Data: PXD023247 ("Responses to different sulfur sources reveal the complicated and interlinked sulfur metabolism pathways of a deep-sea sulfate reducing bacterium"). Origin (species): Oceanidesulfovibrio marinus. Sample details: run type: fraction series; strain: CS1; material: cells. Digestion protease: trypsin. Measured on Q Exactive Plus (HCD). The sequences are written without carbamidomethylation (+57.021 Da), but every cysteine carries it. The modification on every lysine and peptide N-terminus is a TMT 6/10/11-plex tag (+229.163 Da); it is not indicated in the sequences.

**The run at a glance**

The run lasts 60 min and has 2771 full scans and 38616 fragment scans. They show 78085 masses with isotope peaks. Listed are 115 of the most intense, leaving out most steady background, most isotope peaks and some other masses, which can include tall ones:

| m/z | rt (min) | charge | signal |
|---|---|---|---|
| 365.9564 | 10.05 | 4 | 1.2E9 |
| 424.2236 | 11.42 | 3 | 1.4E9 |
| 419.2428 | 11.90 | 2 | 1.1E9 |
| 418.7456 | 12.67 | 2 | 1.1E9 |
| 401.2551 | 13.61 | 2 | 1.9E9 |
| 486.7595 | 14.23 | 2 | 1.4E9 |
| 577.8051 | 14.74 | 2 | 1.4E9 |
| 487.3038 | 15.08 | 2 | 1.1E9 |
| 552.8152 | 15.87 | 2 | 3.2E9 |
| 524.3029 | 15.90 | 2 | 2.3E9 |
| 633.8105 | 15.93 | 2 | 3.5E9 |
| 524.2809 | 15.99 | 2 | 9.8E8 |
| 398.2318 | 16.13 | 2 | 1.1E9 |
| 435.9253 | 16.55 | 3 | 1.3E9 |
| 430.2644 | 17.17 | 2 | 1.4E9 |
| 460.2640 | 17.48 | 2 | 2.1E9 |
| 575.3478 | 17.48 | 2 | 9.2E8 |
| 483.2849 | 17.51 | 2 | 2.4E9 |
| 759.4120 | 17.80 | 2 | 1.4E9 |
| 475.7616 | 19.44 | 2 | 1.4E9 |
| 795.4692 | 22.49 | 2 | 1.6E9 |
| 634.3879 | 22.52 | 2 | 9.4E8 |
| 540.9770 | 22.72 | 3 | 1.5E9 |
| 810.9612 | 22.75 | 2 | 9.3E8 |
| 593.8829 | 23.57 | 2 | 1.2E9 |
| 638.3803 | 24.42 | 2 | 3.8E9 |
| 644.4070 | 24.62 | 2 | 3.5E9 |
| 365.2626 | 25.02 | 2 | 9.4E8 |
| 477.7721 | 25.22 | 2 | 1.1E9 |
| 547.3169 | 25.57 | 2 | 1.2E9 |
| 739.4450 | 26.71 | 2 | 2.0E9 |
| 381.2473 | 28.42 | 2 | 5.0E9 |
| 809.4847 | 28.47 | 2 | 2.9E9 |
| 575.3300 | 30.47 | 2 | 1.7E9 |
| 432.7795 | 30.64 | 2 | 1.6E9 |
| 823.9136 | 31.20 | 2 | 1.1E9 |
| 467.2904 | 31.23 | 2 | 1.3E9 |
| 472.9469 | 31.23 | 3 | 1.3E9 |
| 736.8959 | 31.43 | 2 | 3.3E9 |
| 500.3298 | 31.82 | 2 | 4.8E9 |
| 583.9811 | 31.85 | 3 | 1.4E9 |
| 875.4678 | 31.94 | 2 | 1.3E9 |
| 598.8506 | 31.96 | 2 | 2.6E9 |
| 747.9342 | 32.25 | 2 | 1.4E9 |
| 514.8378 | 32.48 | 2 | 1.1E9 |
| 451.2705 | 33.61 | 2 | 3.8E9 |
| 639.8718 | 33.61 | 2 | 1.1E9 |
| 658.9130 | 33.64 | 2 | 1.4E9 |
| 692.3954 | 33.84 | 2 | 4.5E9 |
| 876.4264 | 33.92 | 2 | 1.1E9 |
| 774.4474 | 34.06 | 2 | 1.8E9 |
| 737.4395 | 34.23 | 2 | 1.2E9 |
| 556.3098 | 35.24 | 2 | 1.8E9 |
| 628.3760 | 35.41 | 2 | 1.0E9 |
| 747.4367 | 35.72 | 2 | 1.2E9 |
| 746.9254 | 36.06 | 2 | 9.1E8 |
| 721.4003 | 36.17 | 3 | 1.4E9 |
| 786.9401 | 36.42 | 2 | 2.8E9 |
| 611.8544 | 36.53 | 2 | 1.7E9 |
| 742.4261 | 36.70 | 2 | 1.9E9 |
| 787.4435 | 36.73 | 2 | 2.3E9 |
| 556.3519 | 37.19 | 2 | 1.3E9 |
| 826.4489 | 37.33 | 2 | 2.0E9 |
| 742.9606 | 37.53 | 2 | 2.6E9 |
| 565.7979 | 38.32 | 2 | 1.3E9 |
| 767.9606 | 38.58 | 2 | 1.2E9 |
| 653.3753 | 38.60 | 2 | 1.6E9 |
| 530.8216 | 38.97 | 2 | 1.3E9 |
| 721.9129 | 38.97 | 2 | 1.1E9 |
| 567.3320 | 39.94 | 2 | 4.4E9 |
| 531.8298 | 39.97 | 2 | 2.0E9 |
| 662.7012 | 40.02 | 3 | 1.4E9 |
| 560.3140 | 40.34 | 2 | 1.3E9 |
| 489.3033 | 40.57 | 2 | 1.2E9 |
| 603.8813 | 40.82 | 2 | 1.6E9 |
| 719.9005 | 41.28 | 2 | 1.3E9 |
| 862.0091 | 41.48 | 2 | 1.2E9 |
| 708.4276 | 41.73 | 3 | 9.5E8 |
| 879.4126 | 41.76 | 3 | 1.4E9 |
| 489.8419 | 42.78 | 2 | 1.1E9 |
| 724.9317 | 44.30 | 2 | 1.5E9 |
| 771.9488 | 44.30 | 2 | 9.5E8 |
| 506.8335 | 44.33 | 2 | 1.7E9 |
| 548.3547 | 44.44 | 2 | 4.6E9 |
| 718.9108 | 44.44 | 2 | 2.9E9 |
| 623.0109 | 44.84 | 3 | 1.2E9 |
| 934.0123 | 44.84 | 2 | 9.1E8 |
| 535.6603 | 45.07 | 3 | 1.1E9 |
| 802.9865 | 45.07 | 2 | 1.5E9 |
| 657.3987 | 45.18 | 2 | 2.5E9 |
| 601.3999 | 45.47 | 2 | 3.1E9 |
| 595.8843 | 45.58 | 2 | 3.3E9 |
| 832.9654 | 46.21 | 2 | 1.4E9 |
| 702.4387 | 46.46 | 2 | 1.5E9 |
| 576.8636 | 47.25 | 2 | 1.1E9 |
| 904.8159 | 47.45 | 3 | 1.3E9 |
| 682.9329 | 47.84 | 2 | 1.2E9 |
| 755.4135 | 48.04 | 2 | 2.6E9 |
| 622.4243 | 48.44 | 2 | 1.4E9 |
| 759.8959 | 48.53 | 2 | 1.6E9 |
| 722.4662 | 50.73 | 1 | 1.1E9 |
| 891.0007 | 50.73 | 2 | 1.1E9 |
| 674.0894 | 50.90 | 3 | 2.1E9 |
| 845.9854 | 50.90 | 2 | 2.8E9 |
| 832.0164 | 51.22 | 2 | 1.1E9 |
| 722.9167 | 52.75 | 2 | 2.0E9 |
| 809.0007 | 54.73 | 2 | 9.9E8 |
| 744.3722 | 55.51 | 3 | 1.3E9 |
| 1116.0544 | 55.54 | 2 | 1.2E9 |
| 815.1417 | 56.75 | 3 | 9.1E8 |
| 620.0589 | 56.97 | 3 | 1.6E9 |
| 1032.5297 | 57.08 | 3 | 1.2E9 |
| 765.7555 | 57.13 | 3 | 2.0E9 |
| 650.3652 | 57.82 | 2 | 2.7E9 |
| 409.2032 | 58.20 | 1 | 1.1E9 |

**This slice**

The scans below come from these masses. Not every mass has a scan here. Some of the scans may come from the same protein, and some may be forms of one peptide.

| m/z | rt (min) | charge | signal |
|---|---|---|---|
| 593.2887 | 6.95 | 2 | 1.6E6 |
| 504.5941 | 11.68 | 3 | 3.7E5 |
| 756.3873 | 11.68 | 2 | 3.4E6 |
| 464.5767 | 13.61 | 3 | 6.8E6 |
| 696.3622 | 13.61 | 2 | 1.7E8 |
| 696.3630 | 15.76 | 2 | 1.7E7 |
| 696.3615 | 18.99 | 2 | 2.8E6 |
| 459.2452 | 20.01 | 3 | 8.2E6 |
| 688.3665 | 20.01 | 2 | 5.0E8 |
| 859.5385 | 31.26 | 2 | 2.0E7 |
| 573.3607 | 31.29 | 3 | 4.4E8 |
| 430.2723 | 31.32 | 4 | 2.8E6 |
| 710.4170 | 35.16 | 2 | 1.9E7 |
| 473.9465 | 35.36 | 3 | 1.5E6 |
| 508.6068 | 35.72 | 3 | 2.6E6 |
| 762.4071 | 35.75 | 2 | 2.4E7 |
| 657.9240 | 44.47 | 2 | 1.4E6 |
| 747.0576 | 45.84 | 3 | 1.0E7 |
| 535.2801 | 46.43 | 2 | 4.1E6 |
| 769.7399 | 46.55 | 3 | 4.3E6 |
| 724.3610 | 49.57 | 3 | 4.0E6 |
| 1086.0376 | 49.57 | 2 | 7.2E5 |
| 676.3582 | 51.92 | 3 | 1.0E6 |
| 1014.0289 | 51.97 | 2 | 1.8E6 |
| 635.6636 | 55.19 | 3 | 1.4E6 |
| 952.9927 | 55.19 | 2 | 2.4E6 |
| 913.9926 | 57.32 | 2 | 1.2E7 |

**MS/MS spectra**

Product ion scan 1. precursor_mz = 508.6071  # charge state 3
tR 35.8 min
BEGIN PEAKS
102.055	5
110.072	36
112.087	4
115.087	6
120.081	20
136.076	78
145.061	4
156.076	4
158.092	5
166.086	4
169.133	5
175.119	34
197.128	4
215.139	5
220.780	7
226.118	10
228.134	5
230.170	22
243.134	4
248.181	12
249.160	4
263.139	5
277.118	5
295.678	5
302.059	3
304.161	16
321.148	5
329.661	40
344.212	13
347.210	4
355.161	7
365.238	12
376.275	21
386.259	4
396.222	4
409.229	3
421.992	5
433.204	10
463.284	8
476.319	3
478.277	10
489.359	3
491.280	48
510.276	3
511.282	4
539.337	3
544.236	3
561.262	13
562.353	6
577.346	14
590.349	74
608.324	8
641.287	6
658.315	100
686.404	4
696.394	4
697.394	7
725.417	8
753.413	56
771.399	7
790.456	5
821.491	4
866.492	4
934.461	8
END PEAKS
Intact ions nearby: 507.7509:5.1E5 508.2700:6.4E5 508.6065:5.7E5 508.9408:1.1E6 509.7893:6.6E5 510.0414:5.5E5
Fragment matches:
* 658.32 = y5
* 136.08 = Y immonium
* 590.35 = b3
* 753.41 = b4
* 491.28 = b2
* 329.66 = y5^2+
* 175.12 = y1
* 230.17 = cleaved tag
* 120.08 = F immonium
* 304.16 = y2
* 561.26 = y4
* 344.21 = b1
* 226.12 = int(PQ)
* 433.20 = y3
* 934.46 = y7
* 463.28 = a2
* 725.42 = a4
* 771.40 = y6
* 355.16 = int(PQE)
* 641.29 = y5-NH3
* 562.35 = a3
* 102.06 = E immonium
* 158.09 = y1-NH3
* 263.14 = int(VY)
* 321.15 = y5-NH3^2+
* 866.49 = b5
* 112.09 = R-NH3 immonium
* 544.24 = y4-NH3
Leading candidate: NFVYLPQEER
Est. probability: 0.99
Protein: VCBS repeat-containing protein (E8L03_15220, A0ABX6NKH0)

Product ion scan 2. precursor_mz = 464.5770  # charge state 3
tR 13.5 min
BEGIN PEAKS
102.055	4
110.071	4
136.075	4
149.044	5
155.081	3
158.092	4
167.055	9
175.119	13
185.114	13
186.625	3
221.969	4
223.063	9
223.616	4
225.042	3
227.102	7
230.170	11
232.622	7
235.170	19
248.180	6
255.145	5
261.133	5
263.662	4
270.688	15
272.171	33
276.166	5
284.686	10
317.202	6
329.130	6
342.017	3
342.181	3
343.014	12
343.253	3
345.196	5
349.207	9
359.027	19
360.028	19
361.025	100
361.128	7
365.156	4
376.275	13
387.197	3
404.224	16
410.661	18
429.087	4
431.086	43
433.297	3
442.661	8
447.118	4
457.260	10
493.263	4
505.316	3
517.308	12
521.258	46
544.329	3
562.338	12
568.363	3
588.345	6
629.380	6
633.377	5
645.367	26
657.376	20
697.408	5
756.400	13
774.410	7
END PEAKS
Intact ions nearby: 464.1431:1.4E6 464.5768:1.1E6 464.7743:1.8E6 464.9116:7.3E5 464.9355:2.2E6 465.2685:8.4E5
Fragment matches:
* 521.26 = b3
* 645.37 = y6
* 404.22 = y3
* 175.12 = y1
* 756.40 = y7-H2O
* 517.31 = y4
* 230.17 = cleaved tag
* 457.26 = b3-CH4SO
* 774.41 = y7
* 588.35 = y5
* 317.20 = b1
* 276.17 = y2
* 493.26 = a3
* 158.09 = y1-NH3
* 102.06 = E immonium
* 387.20 = y3-NH3
Leading candidate: SM[+15.9949]GPEGAIQTR
Est. probability: 0.99
Protein: VCBS repeat-containing protein (E8L03_15220, A0ABX6NKH0)

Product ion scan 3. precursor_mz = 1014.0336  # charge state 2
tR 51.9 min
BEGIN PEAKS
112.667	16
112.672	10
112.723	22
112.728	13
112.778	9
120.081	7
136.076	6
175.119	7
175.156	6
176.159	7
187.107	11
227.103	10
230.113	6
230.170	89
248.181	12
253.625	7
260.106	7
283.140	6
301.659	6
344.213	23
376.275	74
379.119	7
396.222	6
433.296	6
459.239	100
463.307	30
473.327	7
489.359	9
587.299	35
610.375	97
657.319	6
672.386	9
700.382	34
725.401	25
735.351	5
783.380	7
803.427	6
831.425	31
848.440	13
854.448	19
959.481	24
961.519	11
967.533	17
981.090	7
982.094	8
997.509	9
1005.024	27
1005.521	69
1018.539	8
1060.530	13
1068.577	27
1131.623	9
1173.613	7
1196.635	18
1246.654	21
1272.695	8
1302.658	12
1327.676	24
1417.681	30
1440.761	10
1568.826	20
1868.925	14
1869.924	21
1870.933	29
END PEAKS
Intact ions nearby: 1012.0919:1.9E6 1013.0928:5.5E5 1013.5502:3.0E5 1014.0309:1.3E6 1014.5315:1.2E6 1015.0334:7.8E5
Fragment matches:
* 459.24 = b2
* 610.38 = y3
* 230.17 = cleaved tag
* 376.28 = y1
* 1005.52 = prec-NH3^2+
* 587.30 = b3
* 700.38 = b4
* 831.43 = b5
* 1417.68 = b10
* 463.31 = y2
* 1068.58 = y7
* 1005.02 = prec-H2O^2+
* 725.40 = y4
* 1327.68 = y9
* 959.48 = b6
* 344.21 = b1
* 1568.83 = y11
* 854.45 = y5
* 1196.64 = y8
* 967.53 = y6
* 1060.53 = b7
* 1302.66 = b9
* 1440.76 = y10
* 672.39 = a4
* 260.11 = int(MQ)
* 1173.61 = b8
* 120.08 = F immonium
* 803.43 = a5
* 230.11 = int(QT)
Leading candidate: NDQLMQTLEN[+0.9840]FSK
Est. probability: 0.99
Protein: VCBS repeat-containing protein (E8L03_15220, A0ABX6NKH0)

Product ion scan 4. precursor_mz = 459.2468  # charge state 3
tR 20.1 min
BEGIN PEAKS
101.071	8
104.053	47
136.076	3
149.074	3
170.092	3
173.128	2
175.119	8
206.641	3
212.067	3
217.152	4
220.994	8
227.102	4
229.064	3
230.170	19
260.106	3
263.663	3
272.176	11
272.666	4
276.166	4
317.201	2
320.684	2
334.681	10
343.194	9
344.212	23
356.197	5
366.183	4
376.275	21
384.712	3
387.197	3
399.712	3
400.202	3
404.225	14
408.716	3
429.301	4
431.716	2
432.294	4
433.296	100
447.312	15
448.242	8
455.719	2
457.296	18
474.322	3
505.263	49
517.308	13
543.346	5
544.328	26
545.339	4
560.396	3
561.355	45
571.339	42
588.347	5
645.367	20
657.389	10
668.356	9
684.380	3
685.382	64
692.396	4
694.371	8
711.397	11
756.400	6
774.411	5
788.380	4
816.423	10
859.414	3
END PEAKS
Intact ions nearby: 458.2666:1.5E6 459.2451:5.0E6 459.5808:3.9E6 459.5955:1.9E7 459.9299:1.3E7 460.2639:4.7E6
Compared with scan 2, this peptide measures about 15.99 Da lighter. Shared peaks include that scan's b1, y1, y2, y3, y4, y5, y6 and y7. Shifted by that mass: that scan's b3 to 505.26.
Fragment matches:
* 505.26 = b3
* 104.05 = M immonium
* 645.37 = y6
* 230.17 = cleaved tag
* 404.23 = y3
* 517.31 = y4
* 343.19 = int(IQT)
* 101.07 = Q immonium
* 448.24 = b2
* 175.12 = y1
* 756.40 = y7-H2O
* 774.41 = y7
* 588.35 = y5
* 788.38 = b6
* 276.17 = y2
* 859.41 = b7
* 387.20 = y3-NH3
* 317.20 = b1
Leading candidate: SMGPEGAIQTR
Est. probability: 0.99
Protein: VCBS repeat-containing protein (E8L03_15220, A0ABX6NKH0)
Probable second peptide in the scan: NLNNMQGK (3+, m/z 459.60): y1 376.28, y2 433.30, b2 457.30, y3 561.36, b3 571.34, b4 685.38, y4 692.40, b5 816.42

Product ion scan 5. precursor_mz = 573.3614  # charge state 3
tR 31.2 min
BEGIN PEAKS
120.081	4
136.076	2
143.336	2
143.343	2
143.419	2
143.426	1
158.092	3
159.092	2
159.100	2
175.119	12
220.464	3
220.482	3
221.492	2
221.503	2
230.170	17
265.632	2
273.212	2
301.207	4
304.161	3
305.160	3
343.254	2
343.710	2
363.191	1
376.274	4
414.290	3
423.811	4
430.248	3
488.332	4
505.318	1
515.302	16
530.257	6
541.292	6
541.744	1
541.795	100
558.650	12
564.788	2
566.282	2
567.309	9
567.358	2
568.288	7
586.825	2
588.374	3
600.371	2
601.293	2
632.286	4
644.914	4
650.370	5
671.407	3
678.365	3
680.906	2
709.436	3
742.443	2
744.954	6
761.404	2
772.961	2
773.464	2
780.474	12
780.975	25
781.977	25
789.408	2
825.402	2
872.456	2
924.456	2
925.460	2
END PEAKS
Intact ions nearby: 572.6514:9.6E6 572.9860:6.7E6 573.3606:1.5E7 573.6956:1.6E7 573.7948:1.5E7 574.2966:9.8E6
Fragment matches:
* 230.17 = cleaved tag
* 376.27 = y1
* 644.91 = y7^2+
* 488.33 = y4^2+
* 301.21 = b1
* 423.81 = y3^2+
* 430.25 = b2
* 709.44 = y8^2+
* 588.37 = y6^2+
* 872.46 = b6
* 567.36 = prec-H2O^3+
* 273.21 = a1
Leading candidate: AELAEEIKK
Est. probability: 0.90
Protein: inorganic diphosphatase (DQK91_20870, A0A6M4XCM7)
Probable second peptide in the scan: GLDYM[+15.9949]FR (2+, m/z 573.79): y1 175.12, b3 515.30, y4 632.29, b4 678.37, b5 825.40

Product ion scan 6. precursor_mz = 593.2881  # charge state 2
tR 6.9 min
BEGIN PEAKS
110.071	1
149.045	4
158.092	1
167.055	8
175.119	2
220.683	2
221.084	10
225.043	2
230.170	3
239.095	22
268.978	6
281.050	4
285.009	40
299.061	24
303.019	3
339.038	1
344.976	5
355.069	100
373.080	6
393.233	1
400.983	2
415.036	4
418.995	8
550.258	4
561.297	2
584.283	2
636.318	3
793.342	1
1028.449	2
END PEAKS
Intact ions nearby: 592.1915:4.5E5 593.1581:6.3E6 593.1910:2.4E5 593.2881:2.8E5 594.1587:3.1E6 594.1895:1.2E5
Fragment matches:
* 550.26 = y6
* 636.32 = b4
* 230.17 = cleaved tag
* 584.28 = prec-H2O^2+
* 175.12 = y1
* 393.23 = b1
* 158.09 = y1-NH3
* 793.34 = y9
Leading candidate: YAGDSSGSGR
Est. probability: 0.90
Protein: VCBS repeat-containing protein (E8L03_15220, A0ABX6NKH0)

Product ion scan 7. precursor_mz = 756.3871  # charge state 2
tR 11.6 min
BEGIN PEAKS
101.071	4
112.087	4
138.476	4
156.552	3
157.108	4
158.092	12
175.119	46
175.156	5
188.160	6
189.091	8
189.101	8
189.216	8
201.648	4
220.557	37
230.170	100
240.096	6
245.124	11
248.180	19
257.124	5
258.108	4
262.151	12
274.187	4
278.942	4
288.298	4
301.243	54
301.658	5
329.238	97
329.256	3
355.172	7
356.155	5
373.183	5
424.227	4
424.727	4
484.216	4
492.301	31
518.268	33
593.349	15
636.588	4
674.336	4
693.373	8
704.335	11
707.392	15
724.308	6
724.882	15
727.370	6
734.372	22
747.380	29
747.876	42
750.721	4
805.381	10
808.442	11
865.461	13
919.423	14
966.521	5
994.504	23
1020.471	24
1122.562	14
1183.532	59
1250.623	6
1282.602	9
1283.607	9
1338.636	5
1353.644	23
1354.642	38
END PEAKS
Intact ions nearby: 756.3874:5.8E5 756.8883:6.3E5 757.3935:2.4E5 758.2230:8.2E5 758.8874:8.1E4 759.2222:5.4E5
Fragment matches:
* 230.17 = cleaved tag
* 329.24 = b1
* 1183.53 = y10
* 301.24 = a1
* 175.12 = y1
* 747.88 = prec-NH3^2+
* 518.27 = y4
* 492.30 = b2
* 747.38 = prec-H2O^2+
* 1020.47 = y9
* 994.50 = b7
* 707.39 = b4
* 593.35 = b3
* 919.42 = y8
* 1122.56 = b8
* 865.46 = b6
* 262.15 = y2
* 158.09 = y1-NH3
* 704.34 = y6
* 808.44 = b5
* 245.12 = y2-NH3
* 805.38 = y7
* 1250.62 = b9
* 240.10 = int(EQ-H2O)
* 257.12 = int(QQ)
* 373.18 = y3-NH3
* 112.09 = R-NH3 immonium
* 157.11 = y1-H2O
* 258.11 = int(EQ)
* 101.07 = Q immonium
Leading candidate: VYTNTGEQQSR
Est. probability: 0.99
Protein: VCBS repeat-containing protein (E8L03_15220, A0ABX6NKH0)

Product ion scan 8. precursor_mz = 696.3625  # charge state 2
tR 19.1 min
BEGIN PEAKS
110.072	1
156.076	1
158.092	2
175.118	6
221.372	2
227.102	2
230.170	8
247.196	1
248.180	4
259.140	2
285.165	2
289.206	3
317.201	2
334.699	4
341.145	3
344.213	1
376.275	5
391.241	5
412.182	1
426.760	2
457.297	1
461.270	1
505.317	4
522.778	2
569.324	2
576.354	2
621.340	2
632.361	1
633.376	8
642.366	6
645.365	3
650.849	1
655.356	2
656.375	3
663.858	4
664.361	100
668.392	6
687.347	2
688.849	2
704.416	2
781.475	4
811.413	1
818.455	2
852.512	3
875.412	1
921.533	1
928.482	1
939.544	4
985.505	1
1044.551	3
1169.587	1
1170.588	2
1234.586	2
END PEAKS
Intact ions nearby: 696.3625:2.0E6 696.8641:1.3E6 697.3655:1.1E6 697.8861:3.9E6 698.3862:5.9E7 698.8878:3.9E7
Same neutral mass as scan 2, in a different charge state, but 6 min later. Recurring here: that scan's b1, y1 and y6.
Fragment matches:
* 664.36 = prec-CH4SO^2+
* 230.17 = cleaved tag
* 175.12 = y1
* 645.37 = y6
* 289.21 = a1
* 317.20 = b1
* 259.14 = y2-NH3
* 158.09 = y1-NH3
* 687.35 = prec-H2O^2+
* 928.48 = y9
* 811.41 = b7-CH4SO
* 875.41 = b7
Leading candidate: SM[+15.9949]GPEGAIQTR
Est. probability: 0.90
Protein: VCBS repeat-containing protein (E8L03_15220, A0ABX6NKH0)

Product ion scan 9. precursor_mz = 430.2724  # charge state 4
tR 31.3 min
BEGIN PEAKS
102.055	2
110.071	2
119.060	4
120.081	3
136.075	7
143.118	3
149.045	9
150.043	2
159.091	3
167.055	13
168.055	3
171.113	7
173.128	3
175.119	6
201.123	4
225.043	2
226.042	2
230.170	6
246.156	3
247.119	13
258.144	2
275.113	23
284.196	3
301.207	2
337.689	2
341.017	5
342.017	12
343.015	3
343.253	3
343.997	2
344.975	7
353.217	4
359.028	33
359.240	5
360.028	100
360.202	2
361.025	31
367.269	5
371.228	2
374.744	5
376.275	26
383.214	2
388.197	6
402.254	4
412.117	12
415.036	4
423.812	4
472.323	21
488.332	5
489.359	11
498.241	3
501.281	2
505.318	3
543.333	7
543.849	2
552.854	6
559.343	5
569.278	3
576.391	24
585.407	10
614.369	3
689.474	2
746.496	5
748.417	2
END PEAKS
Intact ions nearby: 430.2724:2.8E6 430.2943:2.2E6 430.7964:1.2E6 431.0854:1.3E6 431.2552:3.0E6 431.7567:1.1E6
The same neutral mass as scan 5, in a different charge state and at about the same time. The peaks in common include scan 5's b1, y1, y3^2+ and y4^2+.
Fragment matches:
* 376.28 = y1
* 543.33 = b3
* 552.85 = y5^2+
* 230.17 = cleaved tag
* 488.33 = y4^2+
* 367.27 = y2^2+
* 423.81 = y3^2+
* 402.25 = a2
* 614.37 = b4
* 102.06 = E immonium
* 301.21 = b1
* 543.85 = y5-H2O^2+
Leading candidate: AELAEEIKK
Est. probability: 0.90
Protein: inorganic diphosphatase (DQK91_20870, A0A6M4XCM7)

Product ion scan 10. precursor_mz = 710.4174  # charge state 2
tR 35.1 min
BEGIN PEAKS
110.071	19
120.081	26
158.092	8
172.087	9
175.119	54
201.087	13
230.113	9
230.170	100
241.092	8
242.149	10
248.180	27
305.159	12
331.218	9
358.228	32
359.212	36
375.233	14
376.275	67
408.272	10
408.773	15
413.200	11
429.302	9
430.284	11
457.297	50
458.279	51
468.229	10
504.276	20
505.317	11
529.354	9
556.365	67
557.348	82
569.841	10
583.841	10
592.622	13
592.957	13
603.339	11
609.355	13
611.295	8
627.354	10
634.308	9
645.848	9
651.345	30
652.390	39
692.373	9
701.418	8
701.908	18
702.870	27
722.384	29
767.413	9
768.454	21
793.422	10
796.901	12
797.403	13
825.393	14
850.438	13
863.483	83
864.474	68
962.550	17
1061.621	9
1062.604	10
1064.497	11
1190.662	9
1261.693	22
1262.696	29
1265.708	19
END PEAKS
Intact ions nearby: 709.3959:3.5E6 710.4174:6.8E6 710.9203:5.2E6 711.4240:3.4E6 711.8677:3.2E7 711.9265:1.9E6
Fragment matches:
* 230.17 = cleaved tag
* 556.37 = b3
* 376.28 = y1
* 457.30 = b2
* 652.39 = y3
* 358.23 = b1
* 120.08 = F immonium
* 701.91 = prec-NH3^2+
* 505.32 = y2
* 1062.60 = y7
* 429.30 = a2
* 767.41 = y4
Leading candidate: QVVPN[+0.9840]FEK
Est. probability: 0.65
Competing matches: Q[+0.9840]VVPNFEK, 0.35
The fragments leave the site open.
Protein: inorganic diphosphatase (DQK91_20870, A0A6M4XCM7)

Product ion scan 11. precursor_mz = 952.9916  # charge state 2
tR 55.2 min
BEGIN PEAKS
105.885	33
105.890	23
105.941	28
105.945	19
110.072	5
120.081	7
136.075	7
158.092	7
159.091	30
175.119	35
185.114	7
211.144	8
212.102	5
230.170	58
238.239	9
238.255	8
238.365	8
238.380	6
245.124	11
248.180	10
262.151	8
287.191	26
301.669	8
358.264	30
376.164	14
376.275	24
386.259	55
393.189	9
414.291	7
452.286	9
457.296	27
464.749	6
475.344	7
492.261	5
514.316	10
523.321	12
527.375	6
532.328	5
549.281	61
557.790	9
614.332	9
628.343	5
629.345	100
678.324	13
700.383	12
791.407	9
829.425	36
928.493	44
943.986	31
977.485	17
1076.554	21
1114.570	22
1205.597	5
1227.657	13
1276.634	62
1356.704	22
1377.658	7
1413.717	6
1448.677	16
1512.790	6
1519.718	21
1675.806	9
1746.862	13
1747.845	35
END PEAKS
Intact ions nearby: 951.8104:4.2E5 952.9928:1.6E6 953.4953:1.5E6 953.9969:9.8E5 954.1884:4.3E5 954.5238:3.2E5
Fragment matches:
* 629.35 = b5
* 1276.63 = y11
* 549.28 = y5
* 230.17 = cleaved tag
* 386.26 = b2
* 928.49 = b8
* 829.43 = b7
* 175.12 = y1
* 943.99 = prec-H2O^2+
* 159.09 = W immonium
* 358.26 = a2
* 457.30 = b3
* 287.19 = b1
* 1356.70 = b11
* 1114.57 = b9
* 1519.72 = y14
* 1076.55 = y9
* 977.49 = y8
* 1448.68 = y13
* 376.16 = y3-NH3
* 678.32 = y6
* 1227.66 = b10
* 700.38 = b6
* 245.12 = y2-NH3
* 514.32 = b4
* 393.19 = y3
* 791.41 = y7
* 262.15 = y2
* 158.09 = y1-NH3
* 1512.79 = b13
* 1413.72 = b12
* 1205.60 = y10
* 492.26 = y4
Leading candidate: GVAGDAEVWLEGVMSR
Est. probability: 0.99
Protein: inorganic diphosphatase (DQK91_20870, A0A6M4XCM7)

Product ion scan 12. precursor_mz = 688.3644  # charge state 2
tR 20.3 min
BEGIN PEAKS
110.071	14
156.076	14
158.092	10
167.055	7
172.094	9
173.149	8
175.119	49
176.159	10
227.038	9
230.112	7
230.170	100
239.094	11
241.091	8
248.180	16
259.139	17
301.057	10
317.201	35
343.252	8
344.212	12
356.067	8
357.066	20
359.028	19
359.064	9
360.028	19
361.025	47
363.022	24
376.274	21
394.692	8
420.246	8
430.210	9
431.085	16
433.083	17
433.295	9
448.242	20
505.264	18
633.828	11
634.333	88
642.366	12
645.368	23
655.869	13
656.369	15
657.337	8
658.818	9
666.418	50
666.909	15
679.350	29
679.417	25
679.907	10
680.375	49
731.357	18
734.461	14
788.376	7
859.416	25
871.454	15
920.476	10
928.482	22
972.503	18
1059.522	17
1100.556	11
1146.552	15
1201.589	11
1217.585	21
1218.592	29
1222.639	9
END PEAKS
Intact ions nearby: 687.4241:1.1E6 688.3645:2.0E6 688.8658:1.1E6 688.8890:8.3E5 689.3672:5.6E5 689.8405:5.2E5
Same neutral mass as scan 4, in a different charge state and at about the same time. Shared peaks include that scan's b1, b2, b3, b6, b7, y1 and y6.
Fragment matches:
* 230.17 = cleaved tag
* 175.12 = y1
* 317.20 = b1
* 679.35 = prec-H2O^2+
* 859.42 = b7
* 645.37 = y6
* 928.48 = y9
* 448.24 = b2
* 972.50 = b8
* 731.36 = b5
* 505.26 = b3
* 259.14 = y2-NH3
* 1059.52 = y10
* 871.45 = y8
* 1100.56 = b9
* 158.09 = y1-NH3
* 420.25 = a2
* 788.38 = b6
Leading candidate: SMGPEGAIQTR
Est. probability: 0.99
Protein: VCBS repeat-containing protein (E8L03_15220, A0ABX6NKH0)

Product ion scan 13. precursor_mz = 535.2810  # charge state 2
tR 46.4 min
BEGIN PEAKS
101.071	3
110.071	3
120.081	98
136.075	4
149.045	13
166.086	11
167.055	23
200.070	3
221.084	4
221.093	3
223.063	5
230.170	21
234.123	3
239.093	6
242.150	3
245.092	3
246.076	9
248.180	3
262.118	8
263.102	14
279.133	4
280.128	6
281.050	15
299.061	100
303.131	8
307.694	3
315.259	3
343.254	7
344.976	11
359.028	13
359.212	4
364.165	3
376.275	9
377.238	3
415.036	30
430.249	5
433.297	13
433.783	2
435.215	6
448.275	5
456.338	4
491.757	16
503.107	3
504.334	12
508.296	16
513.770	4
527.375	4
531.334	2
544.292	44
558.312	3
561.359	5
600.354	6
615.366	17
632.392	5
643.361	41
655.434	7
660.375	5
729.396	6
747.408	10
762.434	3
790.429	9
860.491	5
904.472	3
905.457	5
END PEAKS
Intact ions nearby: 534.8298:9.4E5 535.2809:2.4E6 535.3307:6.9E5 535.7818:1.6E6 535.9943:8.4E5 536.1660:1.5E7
Fragment matches:
* 120.08 = F immonium
* 544.29 = b3
* 643.36 = b4
* 230.17 = cleaved tag
* 615.37 = a4
* 263.10 = y2-NH3
* 166.09 = y1
* 790.43 = b5
* 262.12 = y2-H2O
* 280.13 = y2
* 430.25 = b2
* 359.21 = b1
* 904.47 = b6
* 762.43 = a5
Leading candidate: EANVFNF
Est. probability: 0.98
Protein: VCBS repeat-containing protein (E8L03_15220, A0ABX6NKH0)

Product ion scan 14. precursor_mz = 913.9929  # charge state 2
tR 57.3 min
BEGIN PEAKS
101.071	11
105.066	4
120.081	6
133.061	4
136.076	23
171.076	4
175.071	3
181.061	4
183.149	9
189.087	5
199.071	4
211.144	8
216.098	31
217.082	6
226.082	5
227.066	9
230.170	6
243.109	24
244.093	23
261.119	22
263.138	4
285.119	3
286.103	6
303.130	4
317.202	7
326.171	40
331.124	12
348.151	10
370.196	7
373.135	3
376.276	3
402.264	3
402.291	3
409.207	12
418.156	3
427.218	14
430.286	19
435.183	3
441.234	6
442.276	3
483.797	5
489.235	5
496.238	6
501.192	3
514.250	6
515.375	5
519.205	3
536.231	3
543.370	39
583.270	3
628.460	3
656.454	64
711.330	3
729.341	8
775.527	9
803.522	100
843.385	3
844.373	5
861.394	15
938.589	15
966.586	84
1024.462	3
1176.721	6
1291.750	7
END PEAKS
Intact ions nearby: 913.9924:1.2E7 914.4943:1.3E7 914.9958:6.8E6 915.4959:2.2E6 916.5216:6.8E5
Fragment matches:
* 803.52 = b5
* 966.59 = b6
* 656.45 = b4
* 326.17 = int(PLD)
* 543.37 = b3
* 216.10 = int(SQ)
* 243.11 = y2-H2O
* 244.09 = y2-NH3
* 136.08 = Y immonium
* 261.12 = y2
* 430.29 = b2
* 861.39 = y8
* 938.59 = a6
* 427.22 = int(PLDT)
* 331.12 = y3-NH3
* 101.07 = Q immonium
* 348.15 = y3
* 183.15 = int(PL-CO)
* 775.53 = a5
* 211.14 = int(PL)
* 1291.75 = b9
* 317.20 = b1
* 217.08 = int(DT)
* 1176.72 = b8
* 230.17 = cleaved tag
* 120.08 = F immonium
* 514.25 = int(PLDTS)
* 515.38 = a3
* 844.37 = y8-NH3
* 489.24 = int(YPLD)
* 189.09 = int(TS)
* 133.06 = y1
* 199.07 = int(DT-H2O)
* 303.13 = int(SSQ)
* 171.08 = int(TS-H2O)
* 519.21 = y5-NH3
* 175.07 = int(SS)
* 536.23 = y5
* 418.16 = y4-NH3
* 435.18 = y4
* 1024.46 = y9
* 402.29 = a2
* 285.12 = int(SSQ-H2O)
* 843.39 = y8-H2O
* 628.46 = a4
Leading candidate: SLLLFYPLDTSSQN
Est. probability: 0.99
Protein: VCBS repeat-containing protein (E8L03_15220, A0ABX6NKH0)

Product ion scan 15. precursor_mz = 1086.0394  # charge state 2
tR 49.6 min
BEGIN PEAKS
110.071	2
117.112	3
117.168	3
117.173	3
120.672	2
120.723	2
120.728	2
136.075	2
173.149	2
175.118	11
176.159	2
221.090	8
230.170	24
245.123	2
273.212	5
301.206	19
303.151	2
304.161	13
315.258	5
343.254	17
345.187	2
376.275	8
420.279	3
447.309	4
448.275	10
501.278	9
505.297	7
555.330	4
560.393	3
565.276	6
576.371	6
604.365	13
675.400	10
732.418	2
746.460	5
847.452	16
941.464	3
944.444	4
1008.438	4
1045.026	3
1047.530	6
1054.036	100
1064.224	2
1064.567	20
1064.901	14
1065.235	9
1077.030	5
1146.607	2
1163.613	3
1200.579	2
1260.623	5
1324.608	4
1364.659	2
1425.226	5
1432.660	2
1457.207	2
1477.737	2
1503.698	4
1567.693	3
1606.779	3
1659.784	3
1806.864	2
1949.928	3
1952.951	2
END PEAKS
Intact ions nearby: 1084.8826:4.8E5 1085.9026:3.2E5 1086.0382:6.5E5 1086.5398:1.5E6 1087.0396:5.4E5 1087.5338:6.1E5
Fragment matches:
* 1054.04 = prec-CH4SO^2+
* 230.17 = cleaved tag
* 301.21 = b1
* 847.45 = b7
* 604.37 = b4
* 175.12 = y1
* 675.40 = b5
* 448.28 = b2
* 501.28 = y5-CH4SO
* 505.30 = b3
* 576.37 = a4
* 565.28 = y5
* 1047.53 = b9
* 1260.62 = y11-CH4SO
* 273.21 = a1
* 1077.03 = prec-H2O^2+
* 1324.61 = y11
* 1503.70 = y14-CH4SO
* 1008.44 = y8-NH3
* 1606.78 = b13
* 1567.69 = y14
* 1659.78 = y16-CH4SO
* 420.28 = a2
* 1477.74 = b12
* 732.42 = b6
* 1806.86 = y17-CH4SO
* 1432.66 = y13-CH4SO
* 345.19 = y3-CH4SO
* 245.12 = y2-NH3
* 1146.61 = b10
* 1364.66 = b11
Leading candidate: AFGVAGDAEVW[+31.9898]LEGVM[+15.9949]SR
Est. probability: 0.90
Protein: inorganic diphosphatase (DQK91_20870, A0A6M4XCM7)

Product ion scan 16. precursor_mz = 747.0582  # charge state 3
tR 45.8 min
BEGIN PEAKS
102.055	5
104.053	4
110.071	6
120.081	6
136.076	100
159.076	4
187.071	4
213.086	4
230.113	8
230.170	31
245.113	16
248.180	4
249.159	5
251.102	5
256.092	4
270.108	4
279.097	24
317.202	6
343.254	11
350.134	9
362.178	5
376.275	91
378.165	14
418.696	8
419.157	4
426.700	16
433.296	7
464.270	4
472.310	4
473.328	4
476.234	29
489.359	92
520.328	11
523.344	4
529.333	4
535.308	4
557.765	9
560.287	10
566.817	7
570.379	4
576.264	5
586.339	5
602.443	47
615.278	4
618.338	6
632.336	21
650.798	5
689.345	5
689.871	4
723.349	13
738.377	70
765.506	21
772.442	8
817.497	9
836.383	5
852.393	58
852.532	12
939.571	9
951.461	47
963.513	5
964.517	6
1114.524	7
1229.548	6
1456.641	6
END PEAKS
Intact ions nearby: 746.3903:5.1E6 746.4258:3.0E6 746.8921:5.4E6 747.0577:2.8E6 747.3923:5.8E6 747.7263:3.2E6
Fragment matches:
* 136.08 = Y immonium
* 489.36 = y2
* 376.28 = y1
* 852.39 = b5
* 951.46 = b6
* 602.44 = y3
* 230.17 = cleaved tag
* 279.10 = int(YD)
* 765.51 = y4
* 378.17 = int(VYD)
* 723.35 = b4
* 852.53 = y5
* 560.29 = b3
* 939.57 = y6
* 350.13 = int(YDA)
* 1114.52 = b7
* 1229.55 = b8
* 1456.64 = b11-H2O
* 317.20 = a1
* 251.10 = int(SY)
* 102.06 = E immonium
* 159.08 = int(AS)
* 187.07 = int(DA)
Leading candidate: DNTYEVYDASSYILK
Est. probability: 0.99
Protein: VCBS repeat-containing protein (E8L03_15220, A0ABX6NKH0)

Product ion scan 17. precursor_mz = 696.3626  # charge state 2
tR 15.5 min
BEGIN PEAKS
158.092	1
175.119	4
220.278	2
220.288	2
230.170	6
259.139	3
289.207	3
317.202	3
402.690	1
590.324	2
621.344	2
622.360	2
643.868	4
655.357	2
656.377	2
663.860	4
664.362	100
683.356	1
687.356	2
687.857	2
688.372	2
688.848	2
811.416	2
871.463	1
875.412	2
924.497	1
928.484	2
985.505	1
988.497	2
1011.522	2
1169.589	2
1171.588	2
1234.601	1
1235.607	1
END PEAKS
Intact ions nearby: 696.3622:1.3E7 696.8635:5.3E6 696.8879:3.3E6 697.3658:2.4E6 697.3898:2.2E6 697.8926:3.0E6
The same precursor as scan 8, but 4 min earlier. Shared peaks include scan 8's b1, b7, y1 and y9.
Fragment matches:
* 664.36 = prec-CH4SO^2+
* 230.17 = cleaved tag
* 175.12 = y1
* 289.21 = a1
* 317.20 = b1
* 259.14 = y2-NH3
* 988.50 = b8
* 687.86 = prec-H2O^2+ isotope
* 928.48 = y9
* 687.36 = prec-H2O^2+
* 875.41 = b7
* 811.42 = b7-CH4SO
* 1011.52 = y10-CH4SO
* 683.36 = b5-CH4SO
* 871.46 = y8
* 924.50 = b8-CH4SO
* 158.09 = y1-NH3
Leading candidate: SM[+15.9949]GPEGAIQTR
Est. probability: 0.90
Protein: VCBS repeat-containing protein (E8L03_15220, A0ABX6NKH0)

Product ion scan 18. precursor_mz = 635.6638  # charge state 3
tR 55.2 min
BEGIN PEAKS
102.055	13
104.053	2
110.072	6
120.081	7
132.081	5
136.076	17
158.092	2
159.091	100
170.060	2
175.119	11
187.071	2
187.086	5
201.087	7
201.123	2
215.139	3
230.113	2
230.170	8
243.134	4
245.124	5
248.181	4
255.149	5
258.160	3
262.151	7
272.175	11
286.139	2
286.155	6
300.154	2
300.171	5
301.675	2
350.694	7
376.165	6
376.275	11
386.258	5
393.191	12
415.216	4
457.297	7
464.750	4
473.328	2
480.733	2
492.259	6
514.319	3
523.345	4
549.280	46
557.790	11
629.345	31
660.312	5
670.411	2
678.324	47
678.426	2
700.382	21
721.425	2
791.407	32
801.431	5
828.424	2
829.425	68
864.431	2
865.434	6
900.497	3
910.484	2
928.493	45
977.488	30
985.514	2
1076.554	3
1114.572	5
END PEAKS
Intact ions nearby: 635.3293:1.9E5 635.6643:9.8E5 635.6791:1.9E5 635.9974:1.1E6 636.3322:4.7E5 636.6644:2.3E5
Same neutral mass as scan 11, at another charge and at about the same time. The peaks in common include that scan's y2, y3, y4, y5, y6, y7, y8 and y9.
Fragment matches:
* 159.09 = W immonium
* 829.43 = b7
* 678.32 = y6
* 549.28 = y5
* 928.49 = b8
* 791.41 = y7
* 629.35 = b5
* 977.49 = y8
* 700.38 = b6
* 102.06 = E immonium
* 393.19 = y3
* 175.12 = y1
* 272.18 = int(WL-CO)
* 230.17 = cleaved tag
* 262.15 = y2
* 201.09 = int(AE)
* 457.30 = b3
* 376.17 = y3-NH3
* 492.26 = y4
* 286.16 = int(VW)
* 660.31 = y6-H2O
* 801.43 = a7
* 1114.57 = b9
* 386.26 = b2
* 245.12 = y2-NH3
* 300.17 = int(WL)
* 243.13 = int(LE)
* 514.32 = b4
* 1076.55 = y9
* 258.16 = int(VW-CO)
* 215.14 = int(LE-CO)
* 900.50 = a8
* 300.15 = int(AEV)
* 158.09 = y1-NH3
* 286.14 = int(EGV)
* 104.05 = M immonium
* 480.73 = y8-NH3^2+
* 187.07 = int(DA)
* 910.48 = b8-H2O
Leading candidate: GVAGDAEVWLEGVMSR
Est. probability: 0.99
Protein: inorganic diphosphatase (DQK91_20870, A0A6M4XCM7)

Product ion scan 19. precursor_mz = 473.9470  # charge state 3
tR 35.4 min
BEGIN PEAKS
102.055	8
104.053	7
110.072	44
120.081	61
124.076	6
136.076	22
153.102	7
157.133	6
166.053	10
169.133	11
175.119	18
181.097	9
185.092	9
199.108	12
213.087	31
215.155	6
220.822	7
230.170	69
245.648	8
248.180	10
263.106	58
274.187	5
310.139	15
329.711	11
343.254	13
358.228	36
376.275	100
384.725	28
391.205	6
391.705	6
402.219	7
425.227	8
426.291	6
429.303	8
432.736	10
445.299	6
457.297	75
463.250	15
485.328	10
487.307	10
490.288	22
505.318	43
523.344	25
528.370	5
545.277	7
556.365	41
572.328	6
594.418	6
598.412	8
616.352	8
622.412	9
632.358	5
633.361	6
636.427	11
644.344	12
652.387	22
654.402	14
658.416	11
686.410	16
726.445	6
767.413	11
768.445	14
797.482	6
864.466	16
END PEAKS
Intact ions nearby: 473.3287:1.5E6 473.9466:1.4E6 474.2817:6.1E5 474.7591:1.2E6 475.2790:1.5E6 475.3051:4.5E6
Fragment matches:
* 376.28 = y1
* 457.30 = b2
* 230.17 = cleaved tag
* 120.08 = F immonium
* 505.32 = y2
* 556.37 = b3
* 358.23 = b1
* 213.09 = int(PN[+0.9840])
* 652.39 = y3
* 864.47 = y5
* 768.45 = b5
* 767.41 = y4
* 487.31 = y2-H2O
* 432.74 = y5^2+
* 185.09 = int(PN[+0.9840]-CO)
* 102.06 = E immonium
* 429.30 = a2
* 528.37 = a3
Leading candidate: QVVPN[+0.9840]FEK
Est. probability: 0.98
Protein: inorganic diphosphatase (DQK91_20870, A0A6M4XCM7)

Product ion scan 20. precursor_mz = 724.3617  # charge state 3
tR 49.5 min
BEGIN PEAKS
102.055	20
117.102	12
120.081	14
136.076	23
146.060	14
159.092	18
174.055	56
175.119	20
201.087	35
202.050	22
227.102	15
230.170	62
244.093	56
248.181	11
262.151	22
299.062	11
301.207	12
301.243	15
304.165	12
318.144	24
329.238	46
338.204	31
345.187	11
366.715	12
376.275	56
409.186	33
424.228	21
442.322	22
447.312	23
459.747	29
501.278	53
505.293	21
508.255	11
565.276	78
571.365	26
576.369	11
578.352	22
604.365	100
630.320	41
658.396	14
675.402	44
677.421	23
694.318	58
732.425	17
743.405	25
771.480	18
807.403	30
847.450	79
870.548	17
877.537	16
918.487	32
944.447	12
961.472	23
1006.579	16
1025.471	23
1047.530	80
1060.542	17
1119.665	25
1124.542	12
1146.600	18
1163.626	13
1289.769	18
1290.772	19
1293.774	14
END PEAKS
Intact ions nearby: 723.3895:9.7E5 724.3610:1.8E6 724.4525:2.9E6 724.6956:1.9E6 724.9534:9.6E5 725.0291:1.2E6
The same neutral mass as scan 15, in a different charge state and at about the same time. Shared peaks include scan 15's b4, b5, b6, b7, b9, b10, y1 and y5.
Fragment matches:
* 604.37 = b4
* 1047.53 = b9
* 847.45 = b7
* 565.28 = y5
* 230.17 = cleaved tag
* 694.32 = y6
* 244.09 = int(AGD)
* 501.28 = y5-CH4SO
* 675.40 = b5
* 630.32 = y6-CH4SO
* 201.09 = int(AE)
* 409.19 = y3
* 918.49 = b8
* 807.40 = y7
* 743.41 = y7-CH4SO
* 318.14 = int(VW[+31.9898])
* 961.47 = y8-CH4SO
* 1025.47 = y8
* 262.15 = y2
* 505.29 = b3
* 175.12 = y1
* 102.06 = E immonium
* 1146.60 = b10
* 159.09 = W immonium
* 1060.54 = y9-CH4SO
* 732.43 = b6
* 120.08 = F immonium
* 1124.54 = y9
* 301.21 = b1
* 304.17 = int(FGV)
* 345.19 = y3-CH4SO
* 508.26 = y4
* 576.37 = a4
Leading candidate: AFGVAGDAEVW[+31.9898]LEGVM[+15.9949]SR
Est. probability: 0.90
Protein: inorganic diphosphatase (DQK91_20870, A0A6M4XCM7)

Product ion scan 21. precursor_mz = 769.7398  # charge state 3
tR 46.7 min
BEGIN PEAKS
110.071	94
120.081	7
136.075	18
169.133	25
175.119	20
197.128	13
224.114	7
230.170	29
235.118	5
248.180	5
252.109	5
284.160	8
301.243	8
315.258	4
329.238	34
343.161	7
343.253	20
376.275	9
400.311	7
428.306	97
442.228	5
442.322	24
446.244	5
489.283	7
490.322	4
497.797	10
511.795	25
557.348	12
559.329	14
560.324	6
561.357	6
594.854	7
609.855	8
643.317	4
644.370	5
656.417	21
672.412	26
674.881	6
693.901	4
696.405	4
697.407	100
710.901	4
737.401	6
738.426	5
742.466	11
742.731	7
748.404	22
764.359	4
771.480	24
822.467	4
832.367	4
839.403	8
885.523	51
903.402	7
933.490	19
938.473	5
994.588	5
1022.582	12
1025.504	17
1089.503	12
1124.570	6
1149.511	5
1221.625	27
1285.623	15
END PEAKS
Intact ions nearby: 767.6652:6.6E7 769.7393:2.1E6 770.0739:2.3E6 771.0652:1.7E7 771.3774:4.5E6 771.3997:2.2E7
Fragment matches:
* 110.07 = H immonium
* 885.52 = b6
* 230.17 = cleaved tag
* 1221.63 = y11-CH4SO
* 672.41 = b4
* 511.80 = b7^2+
* 771.48 = b5
* 748.40 = prec-CH4SO^3+
* 175.12 = y1
* 1025.50 = y9-CH4SO
* 1285.62 = y11
* 559.33 = b3
* 1022.58 = b7
* 1089.50 = y9
* 284.16 = int(PVS)
* 609.86 = b9^2+
* 839.40 = y7-CH4SO
* 120.08 = F immonium
* 903.40 = y7
* 560.32 = b8^2+
* 1124.57 = y10-CH4SO
* 644.37 = b10-H2O^2+
* 738.43 = b12^2+
* 446.24 = b2
* 938.47 = y8-CH4SO
* 994.59 = a7
* 643.32 = y11^2+
* 693.90 = b11-H2O^2+
* 832.37 = y6
Leading candidate: SELLVNHPVSVASM[+15.9949]FFER
Est. probability: 0.99
Protein: VCBS repeat-containing protein (E8L03_15220, A0ABX6NKH0)

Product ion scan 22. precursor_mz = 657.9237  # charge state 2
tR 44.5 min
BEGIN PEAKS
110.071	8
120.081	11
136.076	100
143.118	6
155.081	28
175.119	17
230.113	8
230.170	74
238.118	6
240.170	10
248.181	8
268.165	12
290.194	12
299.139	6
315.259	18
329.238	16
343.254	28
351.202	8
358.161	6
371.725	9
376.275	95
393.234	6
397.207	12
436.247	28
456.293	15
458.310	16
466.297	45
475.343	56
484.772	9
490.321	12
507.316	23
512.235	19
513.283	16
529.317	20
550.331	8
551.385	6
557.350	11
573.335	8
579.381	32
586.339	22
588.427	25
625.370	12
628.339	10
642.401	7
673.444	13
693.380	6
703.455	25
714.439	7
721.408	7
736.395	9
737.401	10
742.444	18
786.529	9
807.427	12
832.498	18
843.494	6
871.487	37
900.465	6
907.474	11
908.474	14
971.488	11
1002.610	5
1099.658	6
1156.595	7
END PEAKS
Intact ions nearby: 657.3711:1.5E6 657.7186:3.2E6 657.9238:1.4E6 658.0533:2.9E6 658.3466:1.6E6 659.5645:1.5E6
Fragment matches:
* 376.28 = y1
* 230.17 = cleaved tag
* 343.25 = b1
* 529.32 = b3
* 315.26 = a1
* 673.44 = y4
* 625.37 = b4-NH3
* 786.53 = y5
* 642.40 = b4
Leading candidate: LAN[+0.9840]LPSLK
Est. probability: 0.95
Protein: VCBS repeat-containing protein (E8L03_15220, A0ABX6NKH0)

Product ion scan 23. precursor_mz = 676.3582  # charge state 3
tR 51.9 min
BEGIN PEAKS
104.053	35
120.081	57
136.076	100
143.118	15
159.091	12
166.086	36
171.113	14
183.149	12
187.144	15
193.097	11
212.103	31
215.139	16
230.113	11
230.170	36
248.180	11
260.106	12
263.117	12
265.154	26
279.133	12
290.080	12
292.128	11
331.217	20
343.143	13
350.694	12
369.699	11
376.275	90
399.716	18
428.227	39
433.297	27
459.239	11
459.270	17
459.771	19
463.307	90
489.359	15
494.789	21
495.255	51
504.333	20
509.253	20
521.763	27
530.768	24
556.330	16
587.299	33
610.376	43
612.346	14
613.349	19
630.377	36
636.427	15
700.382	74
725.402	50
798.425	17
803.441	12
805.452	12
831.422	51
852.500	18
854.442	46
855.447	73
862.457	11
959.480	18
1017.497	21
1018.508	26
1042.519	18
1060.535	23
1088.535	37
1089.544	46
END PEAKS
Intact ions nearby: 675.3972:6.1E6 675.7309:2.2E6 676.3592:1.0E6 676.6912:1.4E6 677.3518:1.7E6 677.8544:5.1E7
The same neutral mass as scan 3, in a different charge state and at about the same time. The peaks in common include scan 3's b5, b6, b7, y1, y2, y3, y4 and y5.
Fragment matches:
* 376.28 = y1
* 463.31 = y2
* 700.38 = b4
* 120.08 = F immonium
* 831.42 = b5
* 725.40 = y4
* 854.44 = y5
* 610.38 = y3
* 230.17 = cleaved tag
* 104.05 = M immonium
* 587.30 = b3
* 1060.54 = b7
* 1042.52 = b7-H2O
* 959.48 = b6
* 459.24 = b2
Leading candidate: NDQLMQTLEN[+0.9840]FSK
Est. probability: 0.99
Protein: VCBS repeat-containing protein (E8L03_15220, A0ABX6NKH0)

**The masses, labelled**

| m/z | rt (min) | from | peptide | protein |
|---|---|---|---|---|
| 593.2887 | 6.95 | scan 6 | YAGDSSGSGR | VCBS repeat-containing protein (A0ABX6NKH0) |
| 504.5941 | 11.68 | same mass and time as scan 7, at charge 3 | VYTNTGEQQSR | VCBS repeat-containing protein (A0ABX6NKH0) |
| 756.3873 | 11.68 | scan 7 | VYTNTGEQQSR | VCBS repeat-containing protein (A0ABX6NKH0) |
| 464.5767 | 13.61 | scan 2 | SM[+15.9949]GPEGAIQTR | VCBS repeat-containing protein (A0ABX6NKH0) |
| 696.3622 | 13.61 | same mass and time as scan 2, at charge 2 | SM[+15.9949]GPEGAIQTR | VCBS repeat-containing protein (A0ABX6NKH0) |
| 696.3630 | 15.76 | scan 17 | SM[+15.9949]GPEGAIQTR | VCBS repeat-containing protein (A0ABX6NKH0) |
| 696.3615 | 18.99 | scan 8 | SM[+15.9949]GPEGAIQTR | VCBS repeat-containing protein (A0ABX6NKH0) |
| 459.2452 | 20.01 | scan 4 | SMGPEGAIQTR | VCBS repeat-containing protein (A0ABX6NKH0) |
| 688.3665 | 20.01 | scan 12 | SMGPEGAIQTR | VCBS repeat-containing protein (A0ABX6NKH0) |
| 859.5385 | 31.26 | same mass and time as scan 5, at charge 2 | AELAEEIKK | inorganic diphosphatase (A0A6M4XCM7) |
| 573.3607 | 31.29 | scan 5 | AELAEEIKK | inorganic diphosphatase (A0A6M4XCM7) |
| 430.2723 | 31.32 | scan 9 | AELAEEIKK | inorganic diphosphatase (A0A6M4XCM7) |
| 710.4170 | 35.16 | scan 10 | QVVPN[+0.9840]FEK (site uncertain) | inorganic diphosphatase (A0A6M4XCM7) |
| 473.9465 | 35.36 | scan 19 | QVVPN[+0.9840]FEK | inorganic diphosphatase (A0A6M4XCM7) |
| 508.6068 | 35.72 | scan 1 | NFVYLPQEER | VCBS repeat-containing protein (A0ABX6NKH0) |
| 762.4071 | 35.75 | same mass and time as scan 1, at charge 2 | NFVYLPQEER | VCBS repeat-containing protein (A0ABX6NKH0) |
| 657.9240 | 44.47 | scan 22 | LAN[+0.9840]LPSLK | VCBS repeat-containing protein (A0ABX6NKH0) |
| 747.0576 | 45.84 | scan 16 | DNTYEVYDASSYILK | VCBS repeat-containing protein (A0ABX6NKH0) |
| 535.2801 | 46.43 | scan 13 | EANVFNF | VCBS repeat-containing protein (A0ABX6NKH0) |
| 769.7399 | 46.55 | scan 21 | SELLVNHPVSVASM[+15.9949]FFER | VCBS repeat-containing protein (A0ABX6NKH0) |
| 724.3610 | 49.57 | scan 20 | AFGVAGDAEVW[+31.9898]LEGVM[+15.9949]SR | inorganic diphosphatase (A0A6M4XCM7) |
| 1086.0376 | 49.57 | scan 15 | AFGVAGDAEVW[+31.9898]LEGVM[+15.9949]SR | inorganic diphosphatase (A0A6M4XCM7) |
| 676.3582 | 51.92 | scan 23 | NDQLMQTLEN[+0.9840]FSK | VCBS repeat-containing protein (A0ABX6NKH0) |
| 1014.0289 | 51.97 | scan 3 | NDQLMQTLEN[+0.9840]FSK | VCBS repeat-containing protein (A0ABX6NKH0) |
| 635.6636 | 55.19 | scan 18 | GVAGDAEVWLEGVMSR | inorganic diphosphatase (A0A6M4XCM7) |
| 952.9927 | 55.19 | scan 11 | GVAGDAEVWLEGVMSR | inorganic diphosphatase (A0A6M4XCM7) |
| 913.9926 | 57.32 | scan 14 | SLLLFYPLDTSSQN | VCBS repeat-containing protein (A0ABX6NKH0) |

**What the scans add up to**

- Scans 1, 2, 3, 4, 6, 7, 8, 12, 13, 14, 16, 17, 21, 22 and 23: 10 peptides of VCBS repeat-containing protein (E8L03_15220, A0ABX6NKH0). These scans cover residues 73-80, 117-127, 133-145, 199-208, 296-310, 376-390, 404-414, 462-479 and 545-558 of its 570 residues.
- Scans 5, 9, 10, 11, 15, 18, 19 and 20: 4 peptides of inorganic diphosphatase (DQK91_20870, A0A6M4XCM7). These scans cover residues 230-238, 274-291 and 294-301 of its 306 residues.